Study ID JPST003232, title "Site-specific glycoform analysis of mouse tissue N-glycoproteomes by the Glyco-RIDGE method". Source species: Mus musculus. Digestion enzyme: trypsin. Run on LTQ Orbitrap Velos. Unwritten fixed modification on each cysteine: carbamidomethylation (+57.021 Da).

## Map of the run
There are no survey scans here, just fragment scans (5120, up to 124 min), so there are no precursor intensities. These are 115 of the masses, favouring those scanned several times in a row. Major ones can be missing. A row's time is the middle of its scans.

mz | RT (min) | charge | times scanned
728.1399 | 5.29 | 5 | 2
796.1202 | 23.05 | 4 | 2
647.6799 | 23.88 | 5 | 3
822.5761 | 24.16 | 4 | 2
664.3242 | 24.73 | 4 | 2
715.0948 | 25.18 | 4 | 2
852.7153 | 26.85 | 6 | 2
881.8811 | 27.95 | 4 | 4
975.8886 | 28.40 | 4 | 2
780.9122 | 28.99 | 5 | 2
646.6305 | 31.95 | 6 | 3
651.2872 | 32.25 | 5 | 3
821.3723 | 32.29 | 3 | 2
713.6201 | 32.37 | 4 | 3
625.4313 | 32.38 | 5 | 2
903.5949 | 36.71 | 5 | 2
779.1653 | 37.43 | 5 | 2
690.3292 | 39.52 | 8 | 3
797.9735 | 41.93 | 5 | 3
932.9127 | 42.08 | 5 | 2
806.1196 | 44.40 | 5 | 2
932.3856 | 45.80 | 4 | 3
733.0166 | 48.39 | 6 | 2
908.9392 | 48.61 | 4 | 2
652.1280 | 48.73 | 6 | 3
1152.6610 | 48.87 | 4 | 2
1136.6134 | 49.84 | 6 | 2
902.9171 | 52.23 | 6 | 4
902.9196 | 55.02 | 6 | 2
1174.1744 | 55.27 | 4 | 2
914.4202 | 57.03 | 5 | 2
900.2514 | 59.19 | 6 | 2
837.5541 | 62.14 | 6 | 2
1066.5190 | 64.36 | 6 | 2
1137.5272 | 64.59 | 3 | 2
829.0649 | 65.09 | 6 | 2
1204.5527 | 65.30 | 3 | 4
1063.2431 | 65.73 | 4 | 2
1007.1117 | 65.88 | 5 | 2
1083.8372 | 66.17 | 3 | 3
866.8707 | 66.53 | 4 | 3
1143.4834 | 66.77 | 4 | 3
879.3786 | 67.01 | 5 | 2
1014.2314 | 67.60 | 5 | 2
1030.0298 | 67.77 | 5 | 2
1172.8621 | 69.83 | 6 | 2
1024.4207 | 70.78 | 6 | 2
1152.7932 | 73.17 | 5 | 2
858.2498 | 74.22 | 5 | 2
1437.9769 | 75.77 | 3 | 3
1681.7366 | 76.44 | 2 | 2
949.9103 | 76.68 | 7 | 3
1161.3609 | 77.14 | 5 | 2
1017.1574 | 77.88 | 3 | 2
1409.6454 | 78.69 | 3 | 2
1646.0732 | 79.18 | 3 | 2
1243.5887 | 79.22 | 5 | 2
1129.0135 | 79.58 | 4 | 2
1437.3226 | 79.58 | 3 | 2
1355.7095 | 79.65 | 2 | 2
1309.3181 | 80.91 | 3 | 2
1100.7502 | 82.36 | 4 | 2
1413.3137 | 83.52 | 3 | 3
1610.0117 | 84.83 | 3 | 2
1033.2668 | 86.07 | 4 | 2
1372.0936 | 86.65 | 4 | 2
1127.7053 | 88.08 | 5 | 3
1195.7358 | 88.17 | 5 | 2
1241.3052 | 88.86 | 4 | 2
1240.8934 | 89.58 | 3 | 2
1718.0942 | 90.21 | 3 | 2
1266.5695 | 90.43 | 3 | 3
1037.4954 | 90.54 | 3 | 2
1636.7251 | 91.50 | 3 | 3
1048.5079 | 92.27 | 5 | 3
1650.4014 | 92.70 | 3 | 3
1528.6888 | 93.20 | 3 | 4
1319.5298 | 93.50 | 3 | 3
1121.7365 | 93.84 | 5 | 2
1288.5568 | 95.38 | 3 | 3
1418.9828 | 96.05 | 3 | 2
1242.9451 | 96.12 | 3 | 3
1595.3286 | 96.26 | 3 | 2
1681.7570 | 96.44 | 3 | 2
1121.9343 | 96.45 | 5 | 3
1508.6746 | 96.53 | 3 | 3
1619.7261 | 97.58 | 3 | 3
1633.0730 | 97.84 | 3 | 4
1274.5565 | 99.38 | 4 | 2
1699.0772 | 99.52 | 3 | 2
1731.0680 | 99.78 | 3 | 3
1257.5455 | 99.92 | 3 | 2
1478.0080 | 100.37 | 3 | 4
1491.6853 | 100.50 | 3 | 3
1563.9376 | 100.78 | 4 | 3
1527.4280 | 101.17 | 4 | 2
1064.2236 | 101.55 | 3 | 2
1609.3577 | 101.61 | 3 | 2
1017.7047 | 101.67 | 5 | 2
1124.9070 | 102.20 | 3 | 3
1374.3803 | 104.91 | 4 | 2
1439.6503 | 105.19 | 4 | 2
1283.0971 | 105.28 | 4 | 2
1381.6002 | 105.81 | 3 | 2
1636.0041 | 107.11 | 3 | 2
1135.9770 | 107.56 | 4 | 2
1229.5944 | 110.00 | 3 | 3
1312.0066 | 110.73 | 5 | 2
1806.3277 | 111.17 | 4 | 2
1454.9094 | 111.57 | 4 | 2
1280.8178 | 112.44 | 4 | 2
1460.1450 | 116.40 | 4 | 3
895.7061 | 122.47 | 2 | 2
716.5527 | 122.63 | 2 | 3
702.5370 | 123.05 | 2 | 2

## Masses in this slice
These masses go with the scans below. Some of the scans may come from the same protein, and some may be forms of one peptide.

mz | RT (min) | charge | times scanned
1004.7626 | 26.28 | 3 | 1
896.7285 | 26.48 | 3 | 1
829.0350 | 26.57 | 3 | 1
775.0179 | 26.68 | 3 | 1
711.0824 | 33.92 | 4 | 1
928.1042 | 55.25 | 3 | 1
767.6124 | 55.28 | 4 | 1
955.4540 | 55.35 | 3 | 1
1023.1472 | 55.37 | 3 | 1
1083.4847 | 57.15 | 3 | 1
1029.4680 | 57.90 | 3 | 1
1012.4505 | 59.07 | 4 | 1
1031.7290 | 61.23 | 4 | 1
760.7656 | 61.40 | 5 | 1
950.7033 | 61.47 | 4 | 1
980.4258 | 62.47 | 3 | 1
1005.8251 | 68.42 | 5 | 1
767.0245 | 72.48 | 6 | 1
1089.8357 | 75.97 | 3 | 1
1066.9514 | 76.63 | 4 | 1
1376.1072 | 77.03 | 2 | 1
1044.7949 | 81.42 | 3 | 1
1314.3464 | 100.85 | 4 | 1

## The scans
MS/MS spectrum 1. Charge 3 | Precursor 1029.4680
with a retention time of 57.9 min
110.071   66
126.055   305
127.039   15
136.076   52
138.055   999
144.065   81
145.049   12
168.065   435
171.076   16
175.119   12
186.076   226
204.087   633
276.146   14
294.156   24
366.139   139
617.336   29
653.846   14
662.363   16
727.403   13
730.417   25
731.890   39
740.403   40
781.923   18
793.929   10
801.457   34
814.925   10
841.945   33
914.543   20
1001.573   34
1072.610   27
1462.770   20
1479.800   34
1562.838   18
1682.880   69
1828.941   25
Interpretation: GVHN[Glycan:HexNAc4Hex4Fuc1]ASLALSANIGR - good, 90%
Peaks accounted for: 175.119 = y1, 617.336 = y6, 730.417 = y7, 801.457 = y8, 914.543 = y9, 1001.573 = y10, 1072.610 = y11, 662.363 = y13^2, 294.156 = b3, 653.846 = y13-NH3^2, 276.146 = b3-H2O, 138.055 = HexNAc fragment, 144.065 = HexNAc fragment, 168.065 = HexNAc-2H2O, 186.076 = HexNAc-H2O, 204.087 = HexNAc, 366.139 = HexHexNAc, 740.403 = Y0^2, 841.945 = Y1^2, 1479.800 = Y0, 1682.880 = Y1, 1828.941 = Y1+Fuc, 110.071 = imm. H

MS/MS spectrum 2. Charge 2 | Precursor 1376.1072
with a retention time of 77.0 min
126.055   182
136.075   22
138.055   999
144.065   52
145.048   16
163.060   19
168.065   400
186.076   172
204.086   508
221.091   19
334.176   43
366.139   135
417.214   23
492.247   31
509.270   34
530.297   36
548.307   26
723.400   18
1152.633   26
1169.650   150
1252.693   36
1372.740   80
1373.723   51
Interpretation: GYLLTLN[Glycan:HexNAc3Hex6]FTK - good, 90%
Peaks accounted for: 509.270 = y4, 723.400 = y6, 221.091 = b2, 334.176 = b3, 548.307 = b5, 492.247 = y4-NH3, 530.297 = b5-H2O, 138.055 = HexNAc fragment, 144.065 = HexNAc fragment, 168.065 = HexNAc-2H2O, 186.076 = HexNAc-H2O, 204.086 = HexNAc, 366.139 = HexHexNAc, 1169.650 = Y0, 1372.740 = Y1, 136.075 = imm. Y

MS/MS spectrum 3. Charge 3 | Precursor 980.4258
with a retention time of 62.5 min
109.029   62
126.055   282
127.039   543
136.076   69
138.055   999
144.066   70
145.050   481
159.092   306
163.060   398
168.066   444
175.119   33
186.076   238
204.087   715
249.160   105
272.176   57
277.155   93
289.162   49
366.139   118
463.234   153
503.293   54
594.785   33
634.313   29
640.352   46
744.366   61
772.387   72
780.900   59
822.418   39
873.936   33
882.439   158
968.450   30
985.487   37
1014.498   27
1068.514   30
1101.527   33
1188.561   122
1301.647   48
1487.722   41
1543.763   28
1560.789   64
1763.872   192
Interpretation: LYWISSGN[Glycan:HexNAc2Hex6]HTINR - good, 90%
Peaks accounted for: 175.119 = y1, 289.162 = y2, 503.293 = y4, 640.352 = y5, 985.487 = y9, 277.155 = b2, 463.234 = b3, 968.450 = y9-NH3, 634.313 = y11-NH3^2, 249.160 = a2, 138.055 = HexNAc fragment, 144.066 = HexNAc fragment, 168.066 = HexNAc-2H2O, 186.076 = HexNAc-H2O, 204.087 = HexNAc, 366.139 = HexHexNAc, 780.900 = Y0^2, 882.439 = Y1^2, 1560.789 = Y0, 1763.872 = Y1, 136.076 = imm. Y, 159.092 = imm. W

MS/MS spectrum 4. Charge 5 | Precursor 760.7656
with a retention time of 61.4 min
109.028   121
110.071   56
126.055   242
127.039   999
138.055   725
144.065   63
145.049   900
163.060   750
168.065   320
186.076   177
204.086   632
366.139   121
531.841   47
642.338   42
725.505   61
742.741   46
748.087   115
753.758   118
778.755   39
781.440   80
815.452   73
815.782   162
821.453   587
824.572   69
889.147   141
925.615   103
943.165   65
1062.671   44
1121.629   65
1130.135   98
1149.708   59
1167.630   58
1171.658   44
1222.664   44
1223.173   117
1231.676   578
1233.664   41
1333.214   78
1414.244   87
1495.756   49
Interpretation: WDRIAPASN[Glycan:HexNAc2Hex7]VSHTVVLRPLK - good, 90%
Peaks accounted for: 725.505 = y6, 824.572 = y7, 925.615 = y8, 1062.671 = y9, 531.841 = y9^2, 1149.708 = y10, 642.338 = b5, 138.055 = HexNAc fragment, 144.065 = HexNAc fragment, 168.065 = HexNAc-2H2O, 186.076 = HexNAc-H2O, 204.086 = HexNAc, 366.139 = HexHexNAc, 753.758 = Y0^3, 821.453 = Y1^3, 889.147 = Y2^3, 943.165 = Y3^3, 1130.135 = Y0^2, 1231.676 = Y1^2, 1333.214 = Y2^2, 1414.244 = Y3^2, 110.071 = imm. H

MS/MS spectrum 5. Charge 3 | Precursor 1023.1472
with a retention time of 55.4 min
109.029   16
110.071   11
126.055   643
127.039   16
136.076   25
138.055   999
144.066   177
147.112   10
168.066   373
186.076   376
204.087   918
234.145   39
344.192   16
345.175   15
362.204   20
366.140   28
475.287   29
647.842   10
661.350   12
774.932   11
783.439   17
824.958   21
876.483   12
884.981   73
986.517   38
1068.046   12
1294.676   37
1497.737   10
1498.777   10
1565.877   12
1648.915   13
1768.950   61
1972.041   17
Interpretation: LHRLN[Glycan:HexNAc5Hex3]ASIADLQSK - good, 90%
Peaks accounted for: 147.112 = y1, 234.145 = y2, 362.204 = y3, 475.287 = y4, 661.350 = y6, 344.192 = y3-H2O, 345.175 = y3-NH3, 138.055 = HexNAc fragment, 144.066 = HexNAc fragment, 168.066 = HexNAc-2H2O, 186.076 = HexNAc-H2O, 204.087 = HexNAc, 366.140 = HexHexNAc, 783.439 = Y0^2, 884.981 = Y1^2, 986.517 = Y2^2, 1565.877 = Y0, 1768.950 = Y1, 1972.041 = Y2, 110.071 = imm. H

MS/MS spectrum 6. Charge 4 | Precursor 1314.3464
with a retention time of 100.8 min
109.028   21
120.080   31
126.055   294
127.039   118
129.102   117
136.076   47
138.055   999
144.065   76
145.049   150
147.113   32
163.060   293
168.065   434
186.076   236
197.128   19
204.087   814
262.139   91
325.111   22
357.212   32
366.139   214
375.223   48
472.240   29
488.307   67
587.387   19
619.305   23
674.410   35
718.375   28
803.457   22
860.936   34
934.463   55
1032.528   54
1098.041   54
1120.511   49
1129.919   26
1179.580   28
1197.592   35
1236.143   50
Interpretation: KLDDFVETGDIRTMVFPVMYLN[Glycan:HexNAc2Hex9]ESVLIDK via the M+2 peak - good, 90%
Peaks accounted for: 147.113 = y1, 262.139 = y2, 375.223 = y3, 488.307 = y4, 674.410 = y6, 803.457 = y7, 357.212 = b3, 472.240 = b4, 619.305 = b5, 718.375 = b6, 1120.511 = b10, 860.936 = b15^2, 934.463 = b16^2, 1032.528 = b18^2, 1098.041 = b19^2, 1179.580 = b20^2, 129.102 = y1-H2O, 138.055 = HexNAc fragment, 144.065 = HexNAc fragment, 168.065 = HexNAc-2H2O, 186.076 = HexNAc-H2O, 204.087 = HexNAc, 366.139 = HexHexNAc, 1129.919 = Y0^3, 1197.592 = Y1^3, 197.128 = internal-PV, 120.080 = imm. F, 136.076 = imm. Y

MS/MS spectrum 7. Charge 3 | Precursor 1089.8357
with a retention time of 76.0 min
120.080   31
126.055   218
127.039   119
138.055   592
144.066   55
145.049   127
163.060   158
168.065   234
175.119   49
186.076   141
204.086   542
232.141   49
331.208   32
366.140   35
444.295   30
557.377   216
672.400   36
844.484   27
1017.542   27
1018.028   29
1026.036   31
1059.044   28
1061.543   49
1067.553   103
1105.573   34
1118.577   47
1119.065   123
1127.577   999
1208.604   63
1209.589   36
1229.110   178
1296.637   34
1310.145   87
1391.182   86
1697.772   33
Interpretation: RLN[Glycan:HexNAc2Hex5]TTGISFGCTADLLVGR - good, 90%
Peaks accounted for: 175.119 = y1, 232.141 = y2, 331.208 = y3, 444.295 = y4, 557.377 = y5, 672.400 = y6, 844.484 = y8, 1061.543 = y10, 1208.604 = y11, 138.055 = HexNAc fragment, 144.066 = HexNAc fragment, 168.065 = HexNAc-2H2O, 186.076 = HexNAc-H2O, 204.086 = HexNAc, 366.140 = HexHexNAc, 1026.036 = Y0^2, 1127.577 = Y1^2, 1229.110 = Y2^2, 1310.145 = Y3^2, 1391.182 = Y4^2, 120.080 = imm. F

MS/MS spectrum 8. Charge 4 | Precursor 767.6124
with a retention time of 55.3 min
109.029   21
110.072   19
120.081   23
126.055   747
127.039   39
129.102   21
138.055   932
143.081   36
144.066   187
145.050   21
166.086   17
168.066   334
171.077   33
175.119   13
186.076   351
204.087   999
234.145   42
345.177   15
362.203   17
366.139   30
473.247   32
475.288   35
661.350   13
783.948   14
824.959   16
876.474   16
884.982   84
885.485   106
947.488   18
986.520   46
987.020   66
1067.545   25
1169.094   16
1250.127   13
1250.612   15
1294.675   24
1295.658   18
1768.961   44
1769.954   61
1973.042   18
Interpretation: LHRLN[Glycan:HexNAc5Hex3]ASIADLQSK - good, 90%
Peaks accounted for: 234.145 = y2, 362.203 = y3, 475.288 = y4, 661.350 = y6, 129.102 = y1-H2O, 345.177 = y3-NH3, 138.055 = HexNAc fragment, 144.066 = HexNAc fragment, 168.066 = HexNAc-2H2O, 186.076 = HexNAc-H2O, 204.087 = HexNAc, 366.139 = HexHexNAc, 884.982 = Y1^2, 986.520 = Y2^2, 1067.545 = Y3^2, 1768.961 = Y1, 110.072 = imm. H, 885.485 = Y1^2+i, 987.020 = Y2^2+i, 1769.954 = Y1+i

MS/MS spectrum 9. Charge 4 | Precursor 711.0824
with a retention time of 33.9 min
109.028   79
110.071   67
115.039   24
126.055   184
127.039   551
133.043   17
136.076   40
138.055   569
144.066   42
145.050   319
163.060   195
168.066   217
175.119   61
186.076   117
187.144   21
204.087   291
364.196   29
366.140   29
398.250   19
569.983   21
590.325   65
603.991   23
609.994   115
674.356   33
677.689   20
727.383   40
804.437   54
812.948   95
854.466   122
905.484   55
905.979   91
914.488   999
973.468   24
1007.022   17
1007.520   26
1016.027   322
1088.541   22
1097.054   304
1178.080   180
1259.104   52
Interpretation: LQRVN[Glycan:HexNAc2Hex5]SSLHSQISR - good, 90%
Peaks accounted for: 175.119 = y1, 590.325 = y5, 727.383 = y6, 364.196 = y6^2, 398.250 = b3, 138.055 = HexNAc fragment, 144.066 = HexNAc fragment, 168.066 = HexNAc-2H2O, 186.076 = HexNAc-H2O, 204.087 = HexNAc, 366.140 = HexHexNAc, 609.994 = Y1^3, 677.689 = Y2^3, 812.948 = Y0^2, 914.488 = Y1^2, 1016.027 = Y2^2, 1097.054 = Y3^2, 1178.080 = Y4^2, 1259.104 = Y5^2, 110.071 = imm. H

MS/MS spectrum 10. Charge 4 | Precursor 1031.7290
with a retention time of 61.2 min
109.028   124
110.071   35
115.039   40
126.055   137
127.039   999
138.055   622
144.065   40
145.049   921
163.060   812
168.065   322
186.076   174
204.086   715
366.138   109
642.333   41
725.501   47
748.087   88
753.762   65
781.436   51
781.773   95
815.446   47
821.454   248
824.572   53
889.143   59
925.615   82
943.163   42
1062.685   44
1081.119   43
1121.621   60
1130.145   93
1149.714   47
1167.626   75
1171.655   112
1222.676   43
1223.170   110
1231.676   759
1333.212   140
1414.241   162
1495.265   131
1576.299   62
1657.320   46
Interpretation: WDRIAPASN[Glycan:HexNAc2Hex9]VSHTVVLRPLK - good, 90%
Peaks accounted for: 725.501 = y6, 824.572 = y7, 925.615 = y8, 1062.685 = y9, 1149.714 = y10, 642.333 = b5, 138.055 = HexNAc fragment, 144.065 = HexNAc fragment, 168.065 = HexNAc-2H2O, 186.076 = HexNAc-H2O, 204.086 = HexNAc, 366.138 = HexHexNAc, 753.762 = Y0^3, 821.454 = Y1^3, 889.143 = Y2^3, 943.163 = Y3^3, 1130.145 = Y0^2, 1231.676 = Y1^2, 1333.212 = Y2^2, 1414.241 = Y3^2, 1495.265 = Y4^2, 1576.299 = Y5^2, 110.071 = imm. H

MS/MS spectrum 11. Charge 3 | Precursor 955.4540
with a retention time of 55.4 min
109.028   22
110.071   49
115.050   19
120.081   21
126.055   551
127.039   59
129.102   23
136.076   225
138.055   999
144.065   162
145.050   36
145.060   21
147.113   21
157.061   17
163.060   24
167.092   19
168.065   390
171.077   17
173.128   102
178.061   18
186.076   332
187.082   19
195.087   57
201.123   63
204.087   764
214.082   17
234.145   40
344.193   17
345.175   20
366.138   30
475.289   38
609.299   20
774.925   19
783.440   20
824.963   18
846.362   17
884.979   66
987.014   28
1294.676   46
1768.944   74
Interpretation: LHRLN[Glycan:HexNAc4Hex3]ASIADLQSK - good, 90%
Peaks accounted for: 147.113 = y1, 234.145 = y2, 475.289 = y4, 129.102 = y1-H2O, 344.193 = y3-H2O, 345.175 = y3-NH3, 138.055 = HexNAc fragment, 144.065 = HexNAc fragment, 168.065 = HexNAc-2H2O, 186.076 = HexNAc-H2O, 204.087 = HexNAc, 366.138 = HexHexNAc, 783.440 = Y0^2, 884.979 = Y1^2, 1768.944 = Y1, 173.128 = internal-SI-CO, 201.123 = internal-SI, 110.071 = imm. H

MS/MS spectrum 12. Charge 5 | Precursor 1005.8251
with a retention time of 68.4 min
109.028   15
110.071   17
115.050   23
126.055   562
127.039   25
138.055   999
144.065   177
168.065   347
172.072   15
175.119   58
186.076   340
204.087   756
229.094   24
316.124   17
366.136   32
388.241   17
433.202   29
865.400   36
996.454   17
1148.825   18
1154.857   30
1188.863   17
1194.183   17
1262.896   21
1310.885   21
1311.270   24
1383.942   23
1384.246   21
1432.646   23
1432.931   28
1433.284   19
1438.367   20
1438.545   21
Interpretation: no peptide assigned

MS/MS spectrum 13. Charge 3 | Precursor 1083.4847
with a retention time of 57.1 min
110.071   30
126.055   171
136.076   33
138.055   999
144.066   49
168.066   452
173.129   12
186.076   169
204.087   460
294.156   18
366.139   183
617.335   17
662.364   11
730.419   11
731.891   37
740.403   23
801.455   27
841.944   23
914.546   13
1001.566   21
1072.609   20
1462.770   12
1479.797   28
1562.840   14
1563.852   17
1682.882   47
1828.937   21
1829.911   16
Interpretation: GVHN[Glycan:HexNAc4Hex5Fuc1]ASLALSANIGR - good, 90%
Peaks accounted for: 617.335 = y6, 730.419 = y7, 801.455 = y8, 914.546 = y9, 1001.566 = y10, 1072.609 = y11, 662.364 = y13^2, 294.156 = b3, 138.055 = HexNAc fragment, 144.066 = HexNAc fragment, 168.066 = HexNAc-2H2O, 186.076 = HexNAc-H2O, 204.087 = HexNAc, 366.139 = HexHexNAc, 740.403 = Y0^2, 841.944 = Y1^2, 1479.797 = Y0, 1682.882 = Y1, 1828.937 = Y1+Fuc, 110.071 = imm. H

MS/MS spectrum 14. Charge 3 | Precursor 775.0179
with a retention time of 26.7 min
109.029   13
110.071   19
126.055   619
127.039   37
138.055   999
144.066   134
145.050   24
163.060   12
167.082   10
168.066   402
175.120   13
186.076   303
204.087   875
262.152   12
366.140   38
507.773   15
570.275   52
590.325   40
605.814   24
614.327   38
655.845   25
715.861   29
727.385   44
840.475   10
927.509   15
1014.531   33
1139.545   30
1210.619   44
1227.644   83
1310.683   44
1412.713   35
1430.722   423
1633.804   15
Interpretation: VN[Glycan:HexNAc3Hex3]SSLHSQISR - good, 90%
Peaks accounted for: 175.120 = y1, 262.152 = y2, 590.325 = y5, 727.385 = y6, 840.475 = y7, 927.509 = y8, 1014.531 = y9, 507.773 = y9^2, 138.055 = HexNAc fragment, 144.066 = HexNAc fragment, 168.066 = HexNAc-2H2O, 186.076 = HexNAc-H2O, 204.087 = HexNAc, 366.140 = HexHexNAc, 614.327 = Y0^2, 715.861 = Y1^2, 1227.644 = Y0, 1430.722 = Y1, 1633.804 = Y2, 110.071 = imm. H

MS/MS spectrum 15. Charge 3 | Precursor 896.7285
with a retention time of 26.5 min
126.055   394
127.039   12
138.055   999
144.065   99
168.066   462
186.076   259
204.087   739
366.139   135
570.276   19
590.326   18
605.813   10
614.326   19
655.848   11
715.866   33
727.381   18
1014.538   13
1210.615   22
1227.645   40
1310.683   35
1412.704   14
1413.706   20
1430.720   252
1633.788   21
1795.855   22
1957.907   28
Interpretation: VN[Glycan:HexNAc4Hex4]SSLHSQISR - good, 90%
Peaks accounted for: 590.326 = y5, 727.381 = y6, 1014.538 = y9, 138.055 = HexNAc fragment, 144.065 = HexNAc fragment, 168.066 = HexNAc-2H2O, 186.076 = HexNAc-H2O, 204.087 = HexNAc, 366.139 = HexHexNAc, 614.326 = Y0^2, 715.866 = Y1^2, 1227.645 = Y0, 1430.720 = Y1, 1633.788 = Y2, 1795.855 = Y3, 1957.907 = Y4

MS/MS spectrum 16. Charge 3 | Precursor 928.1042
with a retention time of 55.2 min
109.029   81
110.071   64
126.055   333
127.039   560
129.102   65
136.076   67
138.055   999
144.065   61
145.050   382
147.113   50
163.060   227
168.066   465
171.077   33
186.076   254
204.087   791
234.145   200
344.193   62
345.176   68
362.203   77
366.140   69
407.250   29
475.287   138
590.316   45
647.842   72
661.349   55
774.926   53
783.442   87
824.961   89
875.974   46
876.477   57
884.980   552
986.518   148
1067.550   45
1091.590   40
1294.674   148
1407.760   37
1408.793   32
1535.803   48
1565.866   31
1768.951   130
Interpretation: LHRLN[Glycan:HexNAc2Hex5]ASIADLQSK - good, 90%
Peaks accounted for: 147.113 = y1, 234.145 = y2, 362.203 = y3, 475.287 = y4, 590.316 = y5, 661.349 = y6, 407.250 = b3, 1091.590 = b10, 129.102 = y1-H2O, 344.193 = y3-H2O, 345.176 = y3-NH3, 138.055 = HexNAc fragment, 144.065 = HexNAc fragment, 168.066 = HexNAc-2H2O, 186.076 = HexNAc-H2O, 204.087 = HexNAc, 366.140 = HexHexNAc, 783.442 = Y0^2, 884.980 = Y1^2, 986.518 = Y2^2, 1067.550 = Y3^2, 1565.866 = Y0, 1768.951 = Y1, 110.071 = imm. H

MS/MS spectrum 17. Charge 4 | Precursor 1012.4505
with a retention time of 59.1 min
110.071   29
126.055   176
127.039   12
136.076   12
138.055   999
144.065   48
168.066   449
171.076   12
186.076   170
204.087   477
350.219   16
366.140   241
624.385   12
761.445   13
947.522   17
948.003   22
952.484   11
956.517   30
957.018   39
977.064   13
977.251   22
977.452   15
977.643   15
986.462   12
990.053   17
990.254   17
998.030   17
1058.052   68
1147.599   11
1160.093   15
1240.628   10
Interpretation: VLHNSTLAEWHGLAHVK carrying about 2134 Da of N-glycan of unsettled composition, taking the precursor as the M+1 isotope peak - good, 90%
Peaks accounted for: 624.385 = y6, 761.445 = y7, 947.522 = y8, 1147.599 = y10, 350.219 = b3, 138.055 = HexNAc fragment, 144.065 = HexNAc fragment, 168.066 = HexNAc-2H2O, 186.076 = HexNAc-H2O, 204.087 = HexNAc, 366.140 = HexHexNAc, 956.517 = Y0^2, 1058.052 = Y1^2, 1240.628 = Y3^2, 110.071 = imm. H, 957.018 = Y0^2+i

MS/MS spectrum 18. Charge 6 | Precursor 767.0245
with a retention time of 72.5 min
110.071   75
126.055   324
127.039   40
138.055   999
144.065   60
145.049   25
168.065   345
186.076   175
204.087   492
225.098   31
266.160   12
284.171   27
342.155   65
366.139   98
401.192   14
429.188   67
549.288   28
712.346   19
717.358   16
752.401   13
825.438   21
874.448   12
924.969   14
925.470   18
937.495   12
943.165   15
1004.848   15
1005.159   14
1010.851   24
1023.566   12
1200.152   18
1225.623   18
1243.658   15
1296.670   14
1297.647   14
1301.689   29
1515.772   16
Interpretation: FGHSPLINLTGGLSHASDVVLYHQHK plus an N-glycan near 1769 Da; its composition is open, taking the precursor as the M+1 isotope peak - good, 90%
Peaks accounted for: 284.171 = y2, 549.288 = y4, 712.346 = y5, 825.438 = y6, 1023.566 = y8, 1225.623 = y10, 1296.670 = y11, 717.358 = y12^2, 874.448 = y16^2, 924.969 = y17^2, 1200.152 = y22^2, 1243.658 = y23^2, 342.155 = b3, 429.188 = b4, 752.401 = b7, 266.160 = y2-H2O, 401.192 = a4, 138.055 = HexNAc fragment, 144.065 = HexNAc fragment, 168.065 = HexNAc-2H2O, 186.076 = HexNAc-H2O, 204.087 = HexNAc, 366.139 = HexHexNAc, 943.165 = Y0^3, 1010.851 = Y1^3, 1515.772 = Y1^2, 225.098 = internal-HS, 110.071 = imm. H, 925.470 = y17^2+i

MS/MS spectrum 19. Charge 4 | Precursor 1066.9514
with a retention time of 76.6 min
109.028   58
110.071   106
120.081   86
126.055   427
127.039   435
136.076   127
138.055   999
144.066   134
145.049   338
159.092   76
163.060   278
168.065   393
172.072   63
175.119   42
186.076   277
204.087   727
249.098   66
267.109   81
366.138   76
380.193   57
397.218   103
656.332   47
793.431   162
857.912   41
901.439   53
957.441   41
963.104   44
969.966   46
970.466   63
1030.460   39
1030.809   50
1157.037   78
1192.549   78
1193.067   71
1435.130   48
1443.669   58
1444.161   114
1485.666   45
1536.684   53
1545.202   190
Interpretation: GNYGWQAGN[Glycan:HexNAc2Hex6]HSAFWGMTLDEGIRYR - good, 90%
Peaks accounted for: 175.119 = y1, 793.431 = y6, 397.218 = y6^2, 901.439 = y15^2, 969.966 = y16^2, 172.072 = b2, 138.055 = HexNAc fragment, 144.066 = HexNAc fragment, 168.065 = HexNAc-2H2O, 186.076 = HexNAc-H2O, 204.087 = HexNAc, 366.138 = HexHexNAc, 1030.460 = Y1^3, 1443.669 = Y0^2, 1545.202 = Y1^2, 110.071 = imm. H, 120.081 = imm. F, 136.076 = imm. Y, 159.092 = imm. W, 970.466 = y16^2+i, 1444.161 = Y0^2+i

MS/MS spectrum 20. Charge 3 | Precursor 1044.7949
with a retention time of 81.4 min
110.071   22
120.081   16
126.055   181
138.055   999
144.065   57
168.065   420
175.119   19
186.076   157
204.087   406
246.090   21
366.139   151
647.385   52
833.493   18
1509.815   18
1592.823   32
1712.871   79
Interpretation: MNIGN[Glycan:HexNAc4Hex5]FSVPVYIR - good, 90%
Peaks accounted for: 175.119 = y1, 647.385 = y5, 833.493 = y7, 246.090 = b2, 138.055 = HexNAc fragment, 144.065 = HexNAc fragment, 168.065 = HexNAc-2H2O, 186.076 = HexNAc-H2O, 204.087 = HexNAc, 366.139 = HexHexNAc, 1509.815 = Y0, 1712.871 = Y1, 120.081 = imm. F

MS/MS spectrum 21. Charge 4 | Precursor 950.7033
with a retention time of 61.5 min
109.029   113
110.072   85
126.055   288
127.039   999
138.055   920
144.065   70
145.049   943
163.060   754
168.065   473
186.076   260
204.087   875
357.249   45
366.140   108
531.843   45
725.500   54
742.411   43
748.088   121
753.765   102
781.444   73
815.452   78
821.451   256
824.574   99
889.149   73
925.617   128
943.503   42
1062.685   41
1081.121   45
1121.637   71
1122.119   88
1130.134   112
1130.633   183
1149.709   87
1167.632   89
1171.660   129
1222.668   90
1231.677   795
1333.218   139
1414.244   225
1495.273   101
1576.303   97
Interpretation: WDRIAPASN[Glycan:HexNAc2Hex7]VSHTVVLRPLK - good, 90%
Peaks accounted for: 357.249 = y3, 725.500 = y6, 824.574 = y7, 925.617 = y8, 1062.685 = y9, 531.843 = y9^2, 1149.709 = y10, 943.503 = b17-NH3^2, 138.055 = HexNAc fragment, 144.065 = HexNAc fragment, 168.065 = HexNAc-2H2O, 186.076 = HexNAc-H2O, 204.087 = HexNAc, 366.140 = HexHexNAc, 753.765 = Y0^3, 821.451 = Y1^3, 889.149 = Y2^3, 1130.134 = Y0^2, 1231.677 = Y1^2, 1333.218 = Y2^2, 1414.244 = Y3^2, 1495.273 = Y4^2, 1576.303 = Y5^2, 110.072 = imm. H, 1130.633 = Y0^2+i

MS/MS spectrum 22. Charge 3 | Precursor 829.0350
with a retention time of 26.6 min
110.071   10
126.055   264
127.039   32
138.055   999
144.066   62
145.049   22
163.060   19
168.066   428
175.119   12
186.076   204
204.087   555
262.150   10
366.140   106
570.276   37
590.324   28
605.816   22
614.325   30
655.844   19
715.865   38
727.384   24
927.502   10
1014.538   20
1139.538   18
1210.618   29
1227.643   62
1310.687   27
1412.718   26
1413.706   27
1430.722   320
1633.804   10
Interpretation: VN[Glycan:HexNAc3Hex4]SSLHSQISR - good, 90%
Peaks accounted for: 175.119 = y1, 262.150 = y2, 590.324 = y5, 727.384 = y6, 927.502 = y8, 1014.538 = y9, 138.055 = HexNAc fragment, 144.066 = HexNAc fragment, 168.066 = HexNAc-2H2O, 186.076 = HexNAc-H2O, 204.087 = HexNAc, 366.140 = HexHexNAc, 614.325 = Y0^2, 715.865 = Y1^2, 1227.643 = Y0, 1430.722 = Y1, 1633.804 = Y2, 110.071 = imm. H

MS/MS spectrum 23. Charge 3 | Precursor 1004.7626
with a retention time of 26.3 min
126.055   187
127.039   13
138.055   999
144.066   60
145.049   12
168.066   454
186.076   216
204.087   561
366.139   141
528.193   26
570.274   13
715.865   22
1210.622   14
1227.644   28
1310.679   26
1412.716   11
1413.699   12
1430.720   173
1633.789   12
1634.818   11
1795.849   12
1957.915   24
Interpretation: none found

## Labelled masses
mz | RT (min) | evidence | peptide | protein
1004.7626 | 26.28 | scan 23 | unassigned | -
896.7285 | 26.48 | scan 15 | VN[Glycan:HexNAc4Hex4]SSLHSQISR | Lamc1
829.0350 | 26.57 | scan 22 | VN[Glycan:HexNAc3Hex4]SSLHSQISR | Lamc1
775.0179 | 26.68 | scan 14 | VN[Glycan:HexNAc3Hex3]SSLHSQISR | Lamc1
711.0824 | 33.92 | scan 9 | LQRVN[Glycan:HexNAc2Hex5]SSLHSQISR | Lamc1
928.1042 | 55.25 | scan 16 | LHRLN[Glycan:HexNAc2Hex5]ASIADLQSK | Lama5
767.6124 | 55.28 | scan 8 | LHRLN[Glycan:HexNAc5Hex3]ASIADLQSK | Lama5
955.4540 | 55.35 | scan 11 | LHRLN[Glycan:HexNAc4Hex3]ASIADLQSK | Lama5
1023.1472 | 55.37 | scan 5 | LHRLN[Glycan:HexNAc5Hex3]ASIADLQSK | Lama5
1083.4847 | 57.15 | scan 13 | GVHN[Glycan:HexNAc4Hex5Fuc1]ASLALSANIGR | Lama5
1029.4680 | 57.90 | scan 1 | GVHN[Glycan:HexNAc4Hex4Fuc1]ASLALSANIGR | Lama5
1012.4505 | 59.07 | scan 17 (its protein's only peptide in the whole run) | VLHNSTLAEWHGLAHVK plus an N-glycan near 2134 Da; its composition is open, taking the precursor as the M+1 isotope peak | Tpbg (rests on one peptide)
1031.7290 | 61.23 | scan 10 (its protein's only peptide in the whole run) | WDRIAPASN[Glycan:HexNAc2Hex9]VSHTVVLRPLK | Ssr2 (rests on one peptide)
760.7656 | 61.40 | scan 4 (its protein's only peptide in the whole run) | WDRIAPASN[Glycan:HexNAc2Hex7]VSHTVVLRPLK | Ssr2 (rests on one peptide)
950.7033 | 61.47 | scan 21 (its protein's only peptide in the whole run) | WDRIAPASN[Glycan:HexNAc2Hex7]VSHTVVLRPLK | Ssr2 (rests on one peptide)
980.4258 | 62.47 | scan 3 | LYWISSGN[Glycan:HexNAc2Hex6]HTINR | Lrp1
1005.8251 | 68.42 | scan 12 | unassigned | -
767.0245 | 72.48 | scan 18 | FGHSPLINLTGGLSHASDVVLYHQHK with an N-glycan of about 1769 Da, composition not settled, taking the precursor as the M+1 isotope peak | Lrp1
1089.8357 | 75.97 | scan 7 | RLN[Glycan:HexNAc2Hex5]TTGISFGCTADLLVGR | Lama5
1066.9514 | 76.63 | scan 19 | GNYGWQAGN[Glycan:HexNAc2Hex6]HSAFWGMTLDEGIRYR | Tinagl1
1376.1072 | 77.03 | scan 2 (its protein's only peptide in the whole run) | GYLLTLN[Glycan:HexNAc3Hex6]FTK | Lamp1 (rests on one peptide)
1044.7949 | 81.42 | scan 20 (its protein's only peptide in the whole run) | MNIGN[Glycan:HexNAc4Hex5]FSVPVYIR | Lypd5 (rests on one peptide)
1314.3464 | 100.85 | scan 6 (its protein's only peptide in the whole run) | KLDDFVETGDIRTMVFPVMYLN[Glycan:HexNAc2Hex9]ESVLIDK via the M+2 peak | Scarb2 (rests on one peptide)

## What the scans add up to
- Scans 1, 5, 7, 8, 11, 13 and 16: 3 peptides of Laminin subunit alpha-5 (Lama5, Q61001). These scans cover residues 2207-2220, 2706-2720 and 3109-3127 of its 3718 residues.
- Scans 3 and 18: 2 peptides of Prolow-density lipoprotein receptor-related protein 1 (Lrp1, Q91ZX7). These scans cover residues 1757-1769 and 4119-4144 of its 4545 residues.
- Scans 9, 14, 15 and 22: 2 peptides of Laminin subunit gamma-1 (Lamc1, P02468). These scans cover residues 1101-1114 of its 1607 residues.